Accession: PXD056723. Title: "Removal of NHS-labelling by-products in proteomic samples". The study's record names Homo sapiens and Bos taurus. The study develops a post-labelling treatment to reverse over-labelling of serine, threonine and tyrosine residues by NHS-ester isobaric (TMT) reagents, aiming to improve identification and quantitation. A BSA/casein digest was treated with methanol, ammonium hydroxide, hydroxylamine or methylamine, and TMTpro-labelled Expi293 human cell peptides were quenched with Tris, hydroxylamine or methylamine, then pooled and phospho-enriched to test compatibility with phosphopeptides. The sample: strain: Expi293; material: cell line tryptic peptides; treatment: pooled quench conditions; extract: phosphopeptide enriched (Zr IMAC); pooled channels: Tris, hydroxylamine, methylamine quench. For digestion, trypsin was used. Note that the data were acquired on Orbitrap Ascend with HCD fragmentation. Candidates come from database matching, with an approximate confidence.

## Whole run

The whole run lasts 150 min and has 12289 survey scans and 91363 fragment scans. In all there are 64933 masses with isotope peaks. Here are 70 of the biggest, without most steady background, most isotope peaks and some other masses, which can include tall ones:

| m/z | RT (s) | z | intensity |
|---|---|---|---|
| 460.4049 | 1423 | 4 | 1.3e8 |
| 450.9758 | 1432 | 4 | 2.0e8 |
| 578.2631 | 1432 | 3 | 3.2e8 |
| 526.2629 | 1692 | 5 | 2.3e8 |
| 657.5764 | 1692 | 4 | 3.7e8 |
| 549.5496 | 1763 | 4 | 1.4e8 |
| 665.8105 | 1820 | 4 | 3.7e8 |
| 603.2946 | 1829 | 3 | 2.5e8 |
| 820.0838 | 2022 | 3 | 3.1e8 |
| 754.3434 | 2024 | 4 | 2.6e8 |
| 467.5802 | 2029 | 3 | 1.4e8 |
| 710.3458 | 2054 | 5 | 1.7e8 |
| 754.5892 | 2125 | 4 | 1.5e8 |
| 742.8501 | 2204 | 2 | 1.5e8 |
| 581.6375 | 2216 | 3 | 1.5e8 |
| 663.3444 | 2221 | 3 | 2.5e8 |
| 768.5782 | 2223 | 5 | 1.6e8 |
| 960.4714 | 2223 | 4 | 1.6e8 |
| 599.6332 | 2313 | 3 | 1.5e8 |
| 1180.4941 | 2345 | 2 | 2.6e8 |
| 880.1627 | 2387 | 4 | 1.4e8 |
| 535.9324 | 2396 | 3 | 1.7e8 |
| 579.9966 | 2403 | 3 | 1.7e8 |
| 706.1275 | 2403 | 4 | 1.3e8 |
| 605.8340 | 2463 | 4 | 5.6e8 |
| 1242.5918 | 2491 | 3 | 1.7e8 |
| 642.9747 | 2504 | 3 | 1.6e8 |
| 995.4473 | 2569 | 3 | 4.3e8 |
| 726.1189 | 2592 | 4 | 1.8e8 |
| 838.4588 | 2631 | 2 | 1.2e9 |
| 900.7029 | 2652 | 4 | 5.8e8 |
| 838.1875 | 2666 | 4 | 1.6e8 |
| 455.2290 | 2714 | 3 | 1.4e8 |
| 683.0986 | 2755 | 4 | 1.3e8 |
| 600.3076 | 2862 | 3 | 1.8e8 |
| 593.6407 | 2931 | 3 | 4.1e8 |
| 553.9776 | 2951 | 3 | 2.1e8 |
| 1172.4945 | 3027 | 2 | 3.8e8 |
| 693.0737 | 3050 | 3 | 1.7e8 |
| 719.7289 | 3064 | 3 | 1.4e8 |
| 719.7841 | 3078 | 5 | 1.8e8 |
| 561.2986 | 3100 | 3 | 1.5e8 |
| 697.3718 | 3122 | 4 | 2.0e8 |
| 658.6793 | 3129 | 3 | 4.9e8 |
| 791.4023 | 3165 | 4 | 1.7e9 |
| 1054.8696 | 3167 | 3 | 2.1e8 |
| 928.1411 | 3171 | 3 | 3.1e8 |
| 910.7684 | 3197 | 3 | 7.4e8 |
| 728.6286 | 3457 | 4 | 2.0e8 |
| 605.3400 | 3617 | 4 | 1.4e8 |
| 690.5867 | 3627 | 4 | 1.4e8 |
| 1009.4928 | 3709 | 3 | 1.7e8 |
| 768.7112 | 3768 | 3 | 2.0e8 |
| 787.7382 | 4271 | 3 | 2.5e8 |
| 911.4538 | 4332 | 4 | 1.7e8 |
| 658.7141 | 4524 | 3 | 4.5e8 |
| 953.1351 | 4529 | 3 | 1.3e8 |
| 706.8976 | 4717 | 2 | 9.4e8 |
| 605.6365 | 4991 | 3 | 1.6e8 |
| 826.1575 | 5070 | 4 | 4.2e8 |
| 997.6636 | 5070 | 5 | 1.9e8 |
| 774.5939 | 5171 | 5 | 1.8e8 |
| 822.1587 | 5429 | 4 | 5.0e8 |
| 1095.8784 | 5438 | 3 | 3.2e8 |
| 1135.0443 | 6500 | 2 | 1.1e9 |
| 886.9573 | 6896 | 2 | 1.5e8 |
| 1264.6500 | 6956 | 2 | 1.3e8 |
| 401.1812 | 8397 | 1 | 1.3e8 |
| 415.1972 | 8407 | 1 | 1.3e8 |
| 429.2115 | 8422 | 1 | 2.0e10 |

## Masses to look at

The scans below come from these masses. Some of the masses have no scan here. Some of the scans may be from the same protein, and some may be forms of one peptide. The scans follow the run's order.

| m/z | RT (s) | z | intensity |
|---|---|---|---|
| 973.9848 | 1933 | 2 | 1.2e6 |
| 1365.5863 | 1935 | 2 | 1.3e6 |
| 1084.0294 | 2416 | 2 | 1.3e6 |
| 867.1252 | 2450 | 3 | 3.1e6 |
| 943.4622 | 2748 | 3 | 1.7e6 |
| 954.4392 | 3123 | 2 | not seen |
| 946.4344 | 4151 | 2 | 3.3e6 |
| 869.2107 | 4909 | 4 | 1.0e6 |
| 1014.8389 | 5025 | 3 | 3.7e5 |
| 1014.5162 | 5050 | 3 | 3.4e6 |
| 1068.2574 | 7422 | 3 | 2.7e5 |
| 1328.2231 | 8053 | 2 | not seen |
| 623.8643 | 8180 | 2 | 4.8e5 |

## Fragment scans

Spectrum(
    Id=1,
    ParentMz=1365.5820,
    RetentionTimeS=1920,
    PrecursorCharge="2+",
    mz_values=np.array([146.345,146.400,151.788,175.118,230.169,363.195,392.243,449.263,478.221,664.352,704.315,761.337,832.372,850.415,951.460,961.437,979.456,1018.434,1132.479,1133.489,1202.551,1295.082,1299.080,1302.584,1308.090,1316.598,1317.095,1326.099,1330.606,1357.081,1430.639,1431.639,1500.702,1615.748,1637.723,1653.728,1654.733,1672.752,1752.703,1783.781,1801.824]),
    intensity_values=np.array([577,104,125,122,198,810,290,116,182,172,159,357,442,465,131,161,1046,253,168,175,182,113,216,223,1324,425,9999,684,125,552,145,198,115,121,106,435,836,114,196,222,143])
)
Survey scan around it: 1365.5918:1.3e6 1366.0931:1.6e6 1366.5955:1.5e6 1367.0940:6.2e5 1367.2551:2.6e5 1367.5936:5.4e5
Best hit: [TMTpro]-SGGGTGEEPGS[Phospho]QGLNGEAGPEDSTR (99%)
From: Protein phosphatase 1G (PPM1G, O15355)
Peak labels:
ion	m/z
b8	979.456
y17-H3PO4 13C	1654.733
y3	363.195
p-NH3²⁺	1357.081
b7	850.415
y8	832.372
y17-H3PO4	1653.728
p-H3PO4²⁺	1316.598
y7	761.337
b1	392.243
y10	1018.434
y13	1302.584
y14 13C	1431.639
y4	478.221
b11-H3PO4	1202.551
y11 13C	1133.489
b5	664.352
y11	1132.479
y6	704.315
y14	1430.639
a8	951.460
b12-H3PO4	1330.606
y1	175.118
b2	449.263
b14-H3PO4	1500.702

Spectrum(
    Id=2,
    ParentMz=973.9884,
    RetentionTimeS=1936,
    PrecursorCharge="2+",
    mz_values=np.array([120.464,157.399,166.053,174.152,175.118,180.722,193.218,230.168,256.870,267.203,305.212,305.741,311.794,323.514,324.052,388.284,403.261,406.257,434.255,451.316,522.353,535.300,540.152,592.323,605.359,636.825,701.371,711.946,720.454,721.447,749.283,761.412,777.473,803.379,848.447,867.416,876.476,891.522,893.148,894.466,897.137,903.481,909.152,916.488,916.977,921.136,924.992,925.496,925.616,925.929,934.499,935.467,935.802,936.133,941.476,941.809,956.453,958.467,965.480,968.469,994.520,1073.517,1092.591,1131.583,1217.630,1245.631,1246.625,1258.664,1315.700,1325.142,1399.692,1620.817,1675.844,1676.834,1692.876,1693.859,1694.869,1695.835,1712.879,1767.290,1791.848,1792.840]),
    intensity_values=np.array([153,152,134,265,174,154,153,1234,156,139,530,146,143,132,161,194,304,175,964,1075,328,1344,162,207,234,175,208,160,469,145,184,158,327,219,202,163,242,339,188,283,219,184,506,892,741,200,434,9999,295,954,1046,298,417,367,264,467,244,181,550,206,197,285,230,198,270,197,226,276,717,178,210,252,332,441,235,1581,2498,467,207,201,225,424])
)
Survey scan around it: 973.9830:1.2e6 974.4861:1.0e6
Best hit: [TMTpro]-ETPS[Phospho]QENGPTAK[TMTpro] (98%)
From: Protein phosphatase 1G (PPM1G, O15355)
Peak labels:
ion	m/z
b2	535.300
y1	451.316
b1	434.255
tag ion	305.212
y4	720.454
p-H3PO4²⁺	924.992
y6	891.522
y2	522.353
y5	777.473
y9-H3PO4	1217.630
b4-H3PO4	701.371
y8-NH3	1131.583
b6-H3PO4	958.467
a1	406.257

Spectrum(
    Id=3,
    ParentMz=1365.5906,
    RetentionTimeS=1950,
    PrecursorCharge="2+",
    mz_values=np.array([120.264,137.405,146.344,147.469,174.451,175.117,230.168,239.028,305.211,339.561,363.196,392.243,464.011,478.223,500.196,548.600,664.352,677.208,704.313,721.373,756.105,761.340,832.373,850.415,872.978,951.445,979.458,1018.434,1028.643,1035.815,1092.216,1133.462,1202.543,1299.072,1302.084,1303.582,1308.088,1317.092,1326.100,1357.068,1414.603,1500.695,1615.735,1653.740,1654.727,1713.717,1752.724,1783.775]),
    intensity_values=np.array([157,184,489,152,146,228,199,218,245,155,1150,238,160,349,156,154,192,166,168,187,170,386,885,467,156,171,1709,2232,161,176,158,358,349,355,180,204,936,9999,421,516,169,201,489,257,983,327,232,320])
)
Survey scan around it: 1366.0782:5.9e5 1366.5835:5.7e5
Same precursor as scan 1 and at about the same time. Recurring here: that scan's b8, y1, y3, y4, y6, y7, y8 and y10.
Best hit: [TMTpro]-SGGGTGEEPGS[Phospho]QGLNGEAGPEDSTR (99%)
From: Protein phosphatase 1G (PPM1G, O15355)
Peak labels:
ion	m/z
y10	1018.434
b8	979.458
y3	363.196
y8	832.373
p-NH3²⁺	1357.068
b7	850.415
y7	761.340
y4	478.223
b11-H3PO4	1202.543
y17-H3PO4	1653.740
tag ion	305.211
b1	392.243
b16-NH3	1752.724
y1	175.117
b5	664.352
b6	721.373
y6	704.313

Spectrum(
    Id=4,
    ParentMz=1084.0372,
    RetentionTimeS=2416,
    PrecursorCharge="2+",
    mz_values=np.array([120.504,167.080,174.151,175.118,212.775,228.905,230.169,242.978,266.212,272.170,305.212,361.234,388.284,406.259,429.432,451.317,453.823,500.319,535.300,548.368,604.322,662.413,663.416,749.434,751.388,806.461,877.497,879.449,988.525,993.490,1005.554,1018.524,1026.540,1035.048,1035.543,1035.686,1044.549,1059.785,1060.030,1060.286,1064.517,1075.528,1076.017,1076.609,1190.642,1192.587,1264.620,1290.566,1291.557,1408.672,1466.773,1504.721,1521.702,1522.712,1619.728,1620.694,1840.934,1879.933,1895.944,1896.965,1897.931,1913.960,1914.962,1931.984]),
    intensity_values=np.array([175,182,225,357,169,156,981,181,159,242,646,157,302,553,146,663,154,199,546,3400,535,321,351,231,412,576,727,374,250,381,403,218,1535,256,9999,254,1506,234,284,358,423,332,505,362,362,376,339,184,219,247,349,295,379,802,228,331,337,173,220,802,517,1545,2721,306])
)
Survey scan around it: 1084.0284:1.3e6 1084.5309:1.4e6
Best hit: [TMTpro]-TES[Phospho]FQNAQAGSNPK[TMTpro] (99%)
From: A-kinase anchor protein 1, mitochondrial (AKAP1, Q92667)
Peak labels:
ion	m/z
y2	548.368
y6	877.497
y1	451.317
tag ion	305.212
y5	806.461
b1	406.259
b2	535.300
b3-H3PO4	604.322
b7-H3PO4	1064.517
b4-H3PO4	751.388
y7	1005.554
b6-H3PO4	993.490
b12-H3PO4	1521.702
b8-H3PO4	1192.587
b5-H3PO4	879.449
y8	1076.609
y9	1190.642
p-NH3²⁺	1075.528
y3	662.413
p-H3PO4²⁺	1035.048
y7-NH3	988.525
y4	749.434
b8	1290.566

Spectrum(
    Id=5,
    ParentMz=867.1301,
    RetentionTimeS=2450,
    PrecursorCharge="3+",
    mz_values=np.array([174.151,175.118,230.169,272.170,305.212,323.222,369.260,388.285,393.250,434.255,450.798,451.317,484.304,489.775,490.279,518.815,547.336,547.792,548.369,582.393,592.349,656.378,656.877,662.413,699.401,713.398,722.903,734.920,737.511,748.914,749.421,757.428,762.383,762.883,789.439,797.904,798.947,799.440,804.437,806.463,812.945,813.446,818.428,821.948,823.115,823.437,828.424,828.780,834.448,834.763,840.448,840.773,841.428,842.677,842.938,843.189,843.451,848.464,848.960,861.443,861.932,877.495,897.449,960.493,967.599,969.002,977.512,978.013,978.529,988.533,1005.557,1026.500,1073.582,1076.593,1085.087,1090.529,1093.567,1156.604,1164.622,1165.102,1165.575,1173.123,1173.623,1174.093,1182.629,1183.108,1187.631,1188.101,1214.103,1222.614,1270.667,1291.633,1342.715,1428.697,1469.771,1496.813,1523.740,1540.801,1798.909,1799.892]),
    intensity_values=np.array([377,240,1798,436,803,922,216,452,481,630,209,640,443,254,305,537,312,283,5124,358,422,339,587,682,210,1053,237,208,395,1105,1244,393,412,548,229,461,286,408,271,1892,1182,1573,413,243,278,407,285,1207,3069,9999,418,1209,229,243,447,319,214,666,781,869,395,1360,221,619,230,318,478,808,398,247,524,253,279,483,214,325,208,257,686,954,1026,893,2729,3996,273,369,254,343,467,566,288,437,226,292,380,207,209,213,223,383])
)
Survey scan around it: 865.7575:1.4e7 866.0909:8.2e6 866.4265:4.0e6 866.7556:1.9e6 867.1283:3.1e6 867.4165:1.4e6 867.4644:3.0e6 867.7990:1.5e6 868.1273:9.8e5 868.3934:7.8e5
Compared with scan 4, the neutral mass is about 432.31 Da heavier. The peaks in common include that scan's y1, y2, y3, y5, y6, y7 and y8. Shifted by that mass: scan 4's b2 to 967.599 (b3 here).
Best hit: [TMTpro]-K[TMTpro]TES[Phospho]FQNAQAGSNPK[TMTpro] (90%)
From: A-kinase anchor protein 1, mitochondrial (AKAP1, Q92667)
Peak labels:
ion	m/z
y2	548.369
y5	806.463
b9-H3PO4²⁺ 13C	813.446
y6	877.495
b8-H3PO4²⁺ 13C	749.421
b9-H3PO4²⁺	812.945
b8-H3PO4²⁺	748.914
b7-H3PO4²⁺	713.398
p-NH3³⁺	861.443
b13-H3PO4²⁺ 13C	978.013
tag ion	305.212
b10-H3PO4²⁺ 13C	848.960
y3	662.413
b10-H3PO4²⁺	848.464
y1	451.317
b7²⁺ 13C	762.883
b4-H3PO4²⁺	518.815
y7	1005.557
y8	1076.593
b13-H3PO4²⁺	977.512
b8²⁺	797.904
b3²⁺	484.304
b5-H3PO4²⁺	592.349
b7²⁺	762.383
b9²⁺	861.932
b1	737.511
b6-H3PO4²⁺	656.378
b13²⁺	1026.500
y7-NH3	988.533
b3	967.599
y5-NH3	789.439
b10²⁺	897.449
b1²⁺	369.260
b8-H3PO4	1496.813

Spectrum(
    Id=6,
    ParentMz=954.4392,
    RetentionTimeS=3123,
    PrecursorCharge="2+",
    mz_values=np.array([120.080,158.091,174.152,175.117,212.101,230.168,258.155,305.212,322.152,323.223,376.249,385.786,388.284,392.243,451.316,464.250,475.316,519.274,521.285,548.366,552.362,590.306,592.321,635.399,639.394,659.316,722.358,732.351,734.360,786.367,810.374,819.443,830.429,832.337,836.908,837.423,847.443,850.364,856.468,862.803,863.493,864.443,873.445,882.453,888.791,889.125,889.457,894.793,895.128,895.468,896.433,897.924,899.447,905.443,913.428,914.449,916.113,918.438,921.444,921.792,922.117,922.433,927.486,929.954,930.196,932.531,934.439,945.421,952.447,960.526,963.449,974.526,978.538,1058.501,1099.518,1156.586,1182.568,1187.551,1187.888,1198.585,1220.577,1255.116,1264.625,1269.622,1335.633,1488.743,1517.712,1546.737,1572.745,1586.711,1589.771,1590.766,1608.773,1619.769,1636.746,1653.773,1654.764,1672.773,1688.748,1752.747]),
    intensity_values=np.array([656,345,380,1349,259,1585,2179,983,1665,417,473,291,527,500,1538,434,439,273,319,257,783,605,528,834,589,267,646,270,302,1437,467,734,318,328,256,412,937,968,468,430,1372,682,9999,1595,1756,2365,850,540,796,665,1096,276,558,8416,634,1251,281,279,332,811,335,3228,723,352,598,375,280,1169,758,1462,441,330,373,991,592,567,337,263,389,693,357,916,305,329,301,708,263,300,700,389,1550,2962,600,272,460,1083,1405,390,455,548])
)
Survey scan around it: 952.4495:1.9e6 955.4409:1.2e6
Best hit: [TMTpro]-SES[Phospho]SGILPNTTDM[Oxidation]R (95%)
From: A-kinase anchor protein 1, mitochondrial (AKAP1, Q92667)
Peak labels:
ion	m/z
p-H3PO4²⁺	905.443
p-CH4SO²⁺	922.433
y2-CH4SO	258.155
y2	322.152
b7-H3PO4	960.526
y7-CH4SO	786.367
y1	175.117
b6	945.421
b7	1058.501
tag ion	305.212
y7	850.364
b6-H3PO4	847.443
b12-H3PO4	1488.743
b3-H3PO4	590.306
y11-CH4SO	1156.586
y8-CH4SO	899.447
b1	392.243
y8	963.449
b12	1586.711
y11	1220.577
y1-NH3	158.091
b5	832.337
b2	521.285
b5-H3PO4	734.360

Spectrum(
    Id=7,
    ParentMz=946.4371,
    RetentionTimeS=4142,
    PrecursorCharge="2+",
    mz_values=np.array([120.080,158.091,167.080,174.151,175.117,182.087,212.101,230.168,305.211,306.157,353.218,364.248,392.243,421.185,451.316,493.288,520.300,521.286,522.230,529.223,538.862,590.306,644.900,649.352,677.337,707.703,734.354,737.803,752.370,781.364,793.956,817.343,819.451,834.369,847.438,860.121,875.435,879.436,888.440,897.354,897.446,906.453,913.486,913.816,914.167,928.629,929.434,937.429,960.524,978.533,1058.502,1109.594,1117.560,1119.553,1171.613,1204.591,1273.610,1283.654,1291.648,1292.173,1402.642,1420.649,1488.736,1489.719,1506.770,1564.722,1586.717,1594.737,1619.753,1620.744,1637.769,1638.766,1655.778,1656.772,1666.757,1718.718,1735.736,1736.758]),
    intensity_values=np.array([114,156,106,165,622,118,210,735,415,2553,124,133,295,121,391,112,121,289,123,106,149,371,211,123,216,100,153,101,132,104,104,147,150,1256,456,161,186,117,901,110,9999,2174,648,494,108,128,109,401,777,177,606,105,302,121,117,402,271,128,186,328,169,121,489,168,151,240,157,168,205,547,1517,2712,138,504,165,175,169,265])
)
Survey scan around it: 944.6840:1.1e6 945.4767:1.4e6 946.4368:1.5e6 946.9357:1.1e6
Compared with scan 6, this peptide measures about 16.00 Da lighter. The peaks in common include scan 6's b1, b2, b7, b12 and y1. Shifted by that mass: that scan's y7 to 834.369, y11 to 1204.591.
Best hit: [TMTpro]-SES[Phospho]SGILPNTTDMR (98%)
From: A-kinase anchor protein 1, mitochondrial (AKAP1, Q92667)
Peak labels:
ion	m/z
p-H3PO4²⁺	897.446
y2	306.157
y7	834.369
b7-H3PO4	960.524
y1	175.117
b7	1058.502
b12-H3PO4	1488.736
b6-H3PO4	847.438
tag ion	305.211
y11	1204.591
p-H2O²⁺	937.429
b3-H3PO4	590.306
y10	1117.560
b1	392.243
b2	521.286
y12-H3PO4	1273.610
b4-H3PO4	677.337
int(PN)	212.101
y13-H3PO4	1402.642
b12	1586.717
y1-NH3	158.091
b5-H3PO4	734.354
y7-NH3	817.343
a1	364.248
y4	522.230
y3	421.185
b9-H3PO4	1171.613
a2	493.288
int(PNTTD)	529.223

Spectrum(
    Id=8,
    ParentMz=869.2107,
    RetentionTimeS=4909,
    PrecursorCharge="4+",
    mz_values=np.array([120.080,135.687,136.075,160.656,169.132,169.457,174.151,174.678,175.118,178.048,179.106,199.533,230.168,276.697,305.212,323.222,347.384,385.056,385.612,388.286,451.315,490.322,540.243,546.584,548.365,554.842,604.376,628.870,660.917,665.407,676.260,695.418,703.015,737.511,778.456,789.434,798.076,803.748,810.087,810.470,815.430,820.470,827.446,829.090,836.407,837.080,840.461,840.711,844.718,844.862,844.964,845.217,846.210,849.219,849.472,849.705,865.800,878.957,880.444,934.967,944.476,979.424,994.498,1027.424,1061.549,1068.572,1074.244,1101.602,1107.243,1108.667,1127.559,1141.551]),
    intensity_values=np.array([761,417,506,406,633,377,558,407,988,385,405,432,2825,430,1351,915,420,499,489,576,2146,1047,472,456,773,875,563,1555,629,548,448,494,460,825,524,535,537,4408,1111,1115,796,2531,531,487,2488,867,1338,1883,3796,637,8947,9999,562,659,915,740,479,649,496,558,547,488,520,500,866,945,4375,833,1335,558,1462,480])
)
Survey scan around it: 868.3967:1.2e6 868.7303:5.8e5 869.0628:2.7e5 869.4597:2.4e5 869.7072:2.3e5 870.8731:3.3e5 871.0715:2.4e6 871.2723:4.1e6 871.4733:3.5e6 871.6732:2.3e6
Best hit: [TMTpro]-K[TMTpro]LEEVLS[Phospho]TEGAEENGNSDK[TMTpro]K[TMTpro] (75%) / [TMTpro]-K[TMTpro]LEEVLST[Phospho]EGAEENGNSDK[TMTpro]K[TMTpro] (15%)
From: Protein phosphatase 1G (PPM1G, O15355)
Peak labels (first sequence):
ion	m/z
p-H3PO4⁴⁺ 13C2	845.217
p-H3PO4⁴⁺ 13C	844.964
p-H3PO4⁴⁺	844.718
y1	451.315
y6²⁺	628.870
tag ion	305.212
b9-H3PO4²⁺	810.470
b3²⁺	490.322
b4²⁺	554.842
b1	737.511
y11²⁺	878.957
b6²⁺	660.917
b5²⁺	604.376
b4	1108.667
y12-NH3²⁺	934.967

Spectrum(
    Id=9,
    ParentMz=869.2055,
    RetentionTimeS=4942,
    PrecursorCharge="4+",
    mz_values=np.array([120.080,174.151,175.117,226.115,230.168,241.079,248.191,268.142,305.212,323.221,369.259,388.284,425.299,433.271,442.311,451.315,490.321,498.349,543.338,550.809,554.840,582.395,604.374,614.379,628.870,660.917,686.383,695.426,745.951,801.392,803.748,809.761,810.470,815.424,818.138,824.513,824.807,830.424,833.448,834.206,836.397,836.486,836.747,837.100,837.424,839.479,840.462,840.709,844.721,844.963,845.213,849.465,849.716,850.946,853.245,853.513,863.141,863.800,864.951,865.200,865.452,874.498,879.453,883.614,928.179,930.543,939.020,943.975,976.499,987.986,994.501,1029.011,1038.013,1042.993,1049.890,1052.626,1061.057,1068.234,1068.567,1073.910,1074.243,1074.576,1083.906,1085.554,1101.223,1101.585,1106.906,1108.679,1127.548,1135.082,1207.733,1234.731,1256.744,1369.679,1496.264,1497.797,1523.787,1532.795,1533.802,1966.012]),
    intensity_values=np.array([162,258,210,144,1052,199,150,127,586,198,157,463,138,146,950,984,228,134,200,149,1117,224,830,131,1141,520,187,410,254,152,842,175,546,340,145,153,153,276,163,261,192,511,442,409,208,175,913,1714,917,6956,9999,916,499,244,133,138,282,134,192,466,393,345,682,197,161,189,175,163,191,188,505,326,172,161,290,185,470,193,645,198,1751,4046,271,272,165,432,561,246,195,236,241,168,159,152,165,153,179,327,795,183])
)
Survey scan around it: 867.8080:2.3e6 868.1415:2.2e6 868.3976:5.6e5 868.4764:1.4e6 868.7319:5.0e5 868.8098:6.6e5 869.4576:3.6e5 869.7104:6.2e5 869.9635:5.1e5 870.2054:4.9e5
Best hit: [TMTpro]-K[TMTpro]LEEVLS[Phospho]TEGAEENGNSDK[TMTpro]K[TMTpro] (95%)
From: Protein phosphatase 1G (PPM1G, O15355)
Peak labels:
ion	m/z
y6²⁺	628.870
b4²⁺	554.840
y1	451.315
y2²⁺	442.311
p-H3PO4⁴⁺	844.721
b5²⁺	604.374
b10-NH3²⁺	879.453
tag ion	305.212
b9-H3PO4²⁺	810.470
b6²⁺	660.917
p-NH3⁴⁺ 13C	865.200
b7-H3PO4²⁺	695.426
p-NH3⁴⁺ 13C2	865.452
b11-H3PO4²⁺	874.498
b8-H3PO4²⁺	745.951
b4	1108.679
b9-NH3²⁺	850.946
b5	1207.733
b3²⁺	490.321
y4²⁺	543.338
y2	883.614
p-NH3⁴⁺	864.951
b12-H3PO4²⁺	939.020
y6	1256.744
b1²⁺	369.259

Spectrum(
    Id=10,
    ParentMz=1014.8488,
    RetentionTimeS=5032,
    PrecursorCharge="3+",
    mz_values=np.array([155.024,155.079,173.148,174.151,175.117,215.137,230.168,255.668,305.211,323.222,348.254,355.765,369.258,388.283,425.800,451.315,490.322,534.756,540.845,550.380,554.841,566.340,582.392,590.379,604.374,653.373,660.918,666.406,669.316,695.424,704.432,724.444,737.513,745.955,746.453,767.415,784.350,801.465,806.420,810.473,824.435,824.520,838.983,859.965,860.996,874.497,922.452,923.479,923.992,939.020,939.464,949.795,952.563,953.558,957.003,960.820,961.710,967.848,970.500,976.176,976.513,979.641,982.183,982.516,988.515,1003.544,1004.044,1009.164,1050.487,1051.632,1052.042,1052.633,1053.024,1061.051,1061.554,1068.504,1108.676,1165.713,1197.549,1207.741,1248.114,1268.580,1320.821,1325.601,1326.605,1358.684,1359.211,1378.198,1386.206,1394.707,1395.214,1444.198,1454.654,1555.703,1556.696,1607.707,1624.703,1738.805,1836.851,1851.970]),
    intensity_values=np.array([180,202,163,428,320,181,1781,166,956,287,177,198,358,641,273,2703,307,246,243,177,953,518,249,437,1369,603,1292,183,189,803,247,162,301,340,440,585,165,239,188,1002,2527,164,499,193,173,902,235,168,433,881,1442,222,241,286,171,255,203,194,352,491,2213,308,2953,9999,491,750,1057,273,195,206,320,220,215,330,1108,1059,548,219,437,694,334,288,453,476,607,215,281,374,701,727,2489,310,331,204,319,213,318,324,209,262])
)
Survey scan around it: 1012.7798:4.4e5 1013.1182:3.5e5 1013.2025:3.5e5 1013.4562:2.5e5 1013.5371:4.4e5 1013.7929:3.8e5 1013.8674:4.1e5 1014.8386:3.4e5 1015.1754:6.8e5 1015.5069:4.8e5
Against scan 9, this peptide measures about 431.27 Da lighter. Recurring here: that scan's b1²⁺, b3²⁺, b4, b4²⁺, b5, b5²⁺, b6²⁺ and y1.
Best hit: [TMTpro]-K[TMTpro]LEEVLST[Phospho]EGAEEN[Deamidated]GNSDK[TMTpro] (90%)
From: Protein phosphatase 1G (PPM1G, O15355)
Peak labels:
ion	m/z
p-H3PO4³⁺ 13C	982.516
p-H3PO4³⁺	982.183
y1	451.315
y5	824.435
y6	939.464
b5²⁺	604.374
b6²⁺	660.918
y7	1068.504
b13-H3PO4²⁺ 13C	1004.044
b9-H3PO4²⁺	810.473
tag ion	305.211
b4²⁺	554.841
b11-H3PO4²⁺	874.497
b12-H3PO4²⁺	939.020
b7-H2O²⁺	695.424
b13-H3PO4²⁺	1003.544
b5	1207.741
y10 13C	1326.605
y3	653.373
y4	767.415
b4	1108.676
y2	566.340
b10-H3PO4²⁺	838.983
y10	1325.601
b6	1320.821
b8-H3PO4²⁺ 13C	746.453
y8	1197.549
b1²⁺	369.258
b8-H3PO4²⁺	745.955
y11	1454.654
b14-H3PO4²⁺	1061.051
y13-H3PO4	1624.703
b3	979.641
b3²⁺	490.322
b1	737.513
y9	1268.580
p-NH3³⁺	1009.164
b2²⁺	425.800
b7²⁺	704.432
y7²⁺	534.756
y15-H3PO4	1836.851
y7-H2O	1050.487
y5-H2O	806.420
b11²⁺	923.479

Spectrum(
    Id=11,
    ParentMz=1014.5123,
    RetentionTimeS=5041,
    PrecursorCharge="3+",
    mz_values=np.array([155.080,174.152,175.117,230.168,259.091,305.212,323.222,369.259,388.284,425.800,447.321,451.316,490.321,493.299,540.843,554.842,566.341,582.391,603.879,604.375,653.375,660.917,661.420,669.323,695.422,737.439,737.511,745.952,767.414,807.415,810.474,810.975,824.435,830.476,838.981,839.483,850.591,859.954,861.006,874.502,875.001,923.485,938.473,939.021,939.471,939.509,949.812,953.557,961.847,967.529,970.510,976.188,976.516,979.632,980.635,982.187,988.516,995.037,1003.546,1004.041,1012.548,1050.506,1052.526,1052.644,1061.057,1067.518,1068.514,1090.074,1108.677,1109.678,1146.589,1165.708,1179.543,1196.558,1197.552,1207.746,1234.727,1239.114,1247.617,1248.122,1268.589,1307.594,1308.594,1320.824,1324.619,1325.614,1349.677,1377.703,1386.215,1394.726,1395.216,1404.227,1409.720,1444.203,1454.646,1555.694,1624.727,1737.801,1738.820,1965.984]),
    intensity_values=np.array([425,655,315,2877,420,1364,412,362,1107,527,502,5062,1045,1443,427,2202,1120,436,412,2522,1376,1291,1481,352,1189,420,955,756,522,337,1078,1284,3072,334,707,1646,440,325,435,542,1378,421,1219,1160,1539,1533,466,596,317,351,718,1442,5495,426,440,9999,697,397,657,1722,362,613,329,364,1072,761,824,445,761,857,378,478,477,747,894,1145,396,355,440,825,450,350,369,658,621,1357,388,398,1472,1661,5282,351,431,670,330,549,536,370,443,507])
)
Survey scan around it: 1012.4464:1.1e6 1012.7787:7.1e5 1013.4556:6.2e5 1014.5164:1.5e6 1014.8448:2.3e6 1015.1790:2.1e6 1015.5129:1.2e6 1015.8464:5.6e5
Against scan 10, this peptide measures about 1.01 Da lighter. The peaks in common include that scan's b6, b6²⁺, b11²⁺, y1, y2, y3, y4 and y5. Shifted by that mass: scan 10's y6 to 938.473, y7 to 1067.518, y8 to 1196.558, y10 to 1324.619.
Best hit: [TMTpro]-K[TMTpro]LEEVLS[Phospho]TEGAEENGNSDK[TMTpro] (95%)
From: Protein phosphatase 1G (PPM1G, O15355)
Peak labels:
ion	m/z
y1	451.316
y5	824.435
b5²⁺	604.375
b4²⁺	554.842
b6²⁺ 13C	661.420
y3	653.375
tag ion	305.212
b6²⁺	660.917
b9-H3PO4²⁺ 13C	810.975
y6	938.473
b7-H3PO4²⁺	695.422
b12-H3PO4²⁺	939.021
b5	1207.746
y2	566.341
b9-H3PO4²⁺	810.474
b3²⁺	490.321
b1	737.511
y8 13C	1197.552
b4 13C	1109.678
y7 13C	1068.514
y7	1067.518
b4	1108.677
b8-H3PO4²⁺	745.952
y8	1196.558
b10-H3PO4²⁺	838.981
b6	1320.824
b13-H3PO4²⁺	1003.546
y10	1324.619
b11-H3PO4²⁺	874.502
b2²⁺	425.800
y4	767.414
y8-NH3	1179.543
b2	850.591
b3 13C	980.635
b3	979.632
b11²⁺	923.485
y10-NH3 13C	1308.594
b1²⁺	369.259
y10-NH3	1307.594
y5-NH3	807.415
b13²⁺	1052.526

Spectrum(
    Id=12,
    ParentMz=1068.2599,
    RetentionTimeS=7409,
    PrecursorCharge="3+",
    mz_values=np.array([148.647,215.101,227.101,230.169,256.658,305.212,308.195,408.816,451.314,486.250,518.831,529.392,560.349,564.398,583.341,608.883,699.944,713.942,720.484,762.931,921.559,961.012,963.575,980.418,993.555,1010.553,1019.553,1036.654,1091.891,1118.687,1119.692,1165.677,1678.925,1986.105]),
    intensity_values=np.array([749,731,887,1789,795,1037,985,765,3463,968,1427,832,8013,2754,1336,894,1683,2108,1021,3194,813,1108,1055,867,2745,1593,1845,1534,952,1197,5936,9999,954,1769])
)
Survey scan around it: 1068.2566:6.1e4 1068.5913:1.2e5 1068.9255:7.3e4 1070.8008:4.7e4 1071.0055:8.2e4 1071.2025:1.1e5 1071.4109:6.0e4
Best hit: [TMTpro]-DK[TMTpro]AIT[Phospho]PPLPESTVPFSNGVLK[TMTpro] (90%)
From: A-kinase anchor protein 1, mitochondrial (AKAP1, Q92667)
Peak labels:
ion	m/z
y8	1165.677
b5-H3PO4²⁺	560.349
b5-H3PO4	1119.692
y1	451.314
b8²⁺	762.931
y2	564.398
y16²⁺	993.555
b8-H3PO4²⁺	713.942
b13²⁺	1019.553
y16	1986.105
b13-H2O²⁺	1010.553
b4	1036.654
b4²⁺	518.831
y8²⁺	583.341
b12-H2O²⁺	961.012
tag ion	305.212
y4	720.484
int(PPL)	308.195
y13	1678.925
int(PE)	227.101
y6	921.559

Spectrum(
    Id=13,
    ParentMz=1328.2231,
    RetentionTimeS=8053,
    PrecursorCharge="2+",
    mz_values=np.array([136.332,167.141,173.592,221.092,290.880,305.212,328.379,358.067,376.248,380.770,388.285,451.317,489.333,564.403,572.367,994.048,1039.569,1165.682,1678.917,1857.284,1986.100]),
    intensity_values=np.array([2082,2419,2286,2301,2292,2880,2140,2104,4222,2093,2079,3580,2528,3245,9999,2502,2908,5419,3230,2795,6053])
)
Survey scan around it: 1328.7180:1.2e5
Relative to scan 12, this peptide measures about 547.33 Da lighter. The peaks in common include that scan's y1, y2, y8, y13 and y16. Moved by the same mass: scan 12's b4 to 489.333 (b2 here).
Best hit: [TMTpro]-AIT[Phospho]PPLPESTVPFSNGVLK[TMTpro] (90%)
From: A-kinase anchor protein 1, mitochondrial (AKAP1, Q92667)
Peak labels:
ion	m/z
b3-H3PO4	572.367
y16	1986.100
y8	1165.682
b1	376.248
y1	451.317
y2	564.403
y13	1678.917
tag ion	305.212
b2	489.333

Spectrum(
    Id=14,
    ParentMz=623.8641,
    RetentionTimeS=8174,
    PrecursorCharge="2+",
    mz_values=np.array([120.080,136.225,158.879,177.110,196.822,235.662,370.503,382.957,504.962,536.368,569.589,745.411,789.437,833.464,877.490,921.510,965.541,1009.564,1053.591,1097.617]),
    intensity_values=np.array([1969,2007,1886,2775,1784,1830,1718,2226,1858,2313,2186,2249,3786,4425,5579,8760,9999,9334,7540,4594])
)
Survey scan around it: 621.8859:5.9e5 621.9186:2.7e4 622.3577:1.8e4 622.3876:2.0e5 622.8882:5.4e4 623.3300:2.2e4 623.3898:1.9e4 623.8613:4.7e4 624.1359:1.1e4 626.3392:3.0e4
Best hit: unknown

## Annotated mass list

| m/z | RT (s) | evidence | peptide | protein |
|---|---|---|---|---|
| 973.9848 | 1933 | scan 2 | [TMTpro]-ETPS[Phospho]QENGPTAK[TMTpro] | PPM1G |
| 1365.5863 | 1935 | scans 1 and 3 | [TMTpro]-SGGGTGEEPGS[Phospho]QGLNGEAGPEDSTR | PPM1G |
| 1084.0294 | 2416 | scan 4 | [TMTpro]-TES[Phospho]FQNAQAGSNPK[TMTpro] | AKAP1 |
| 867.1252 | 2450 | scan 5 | [TMTpro]-K[TMTpro]TES[Phospho]FQNAQAGSNPK[TMTpro] | AKAP1 |
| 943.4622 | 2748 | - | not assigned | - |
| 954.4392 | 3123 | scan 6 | [TMTpro]-SES[Phospho]SGILPNTTDM[Oxidation]R | AKAP1 |
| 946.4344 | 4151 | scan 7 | [TMTpro]-SES[Phospho]SGILPNTTDMR | AKAP1 |
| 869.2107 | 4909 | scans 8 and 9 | [TMTpro]-K[TMTpro]LEEVLS[Phospho]TEGAEENGNSDK[TMTpro]K[TMTpro] | PPM1G |
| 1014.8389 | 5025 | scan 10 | [TMTpro]-K[TMTpro]LEEVLST[Phospho]EGAEEN[Deamidated]GNSDK[TMTpro] | PPM1G |
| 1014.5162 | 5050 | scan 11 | [TMTpro]-K[TMTpro]LEEVLS[Phospho]TEGAEENGNSDK[TMTpro] | PPM1G |
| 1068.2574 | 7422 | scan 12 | [TMTpro]-DK[TMTpro]AIT[Phospho]PPLPESTVPFSNGVLK[TMTpro] | AKAP1 |
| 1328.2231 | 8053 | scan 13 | [TMTpro]-AIT[Phospho]PPLPESTVPFSNGVLK[TMTpro] | AKAP1 |
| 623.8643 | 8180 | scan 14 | not assigned | - |

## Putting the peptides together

- Scans 1, 2, 3, 8, 9, 10 and 11: 4 peptides of Protein phosphatase 1G (PPM1G, O15355). These scans cover residues 173-209 and 521-540 of its 546 residues.
- Scans 4, 5, 6, 7, 12 and 13: 5 peptides of A-kinase anchor protein 1, mitochondrial (AKAP1, Q92667). These scans cover residues 105-118, 529-549 and 589-603 of its 903 residues.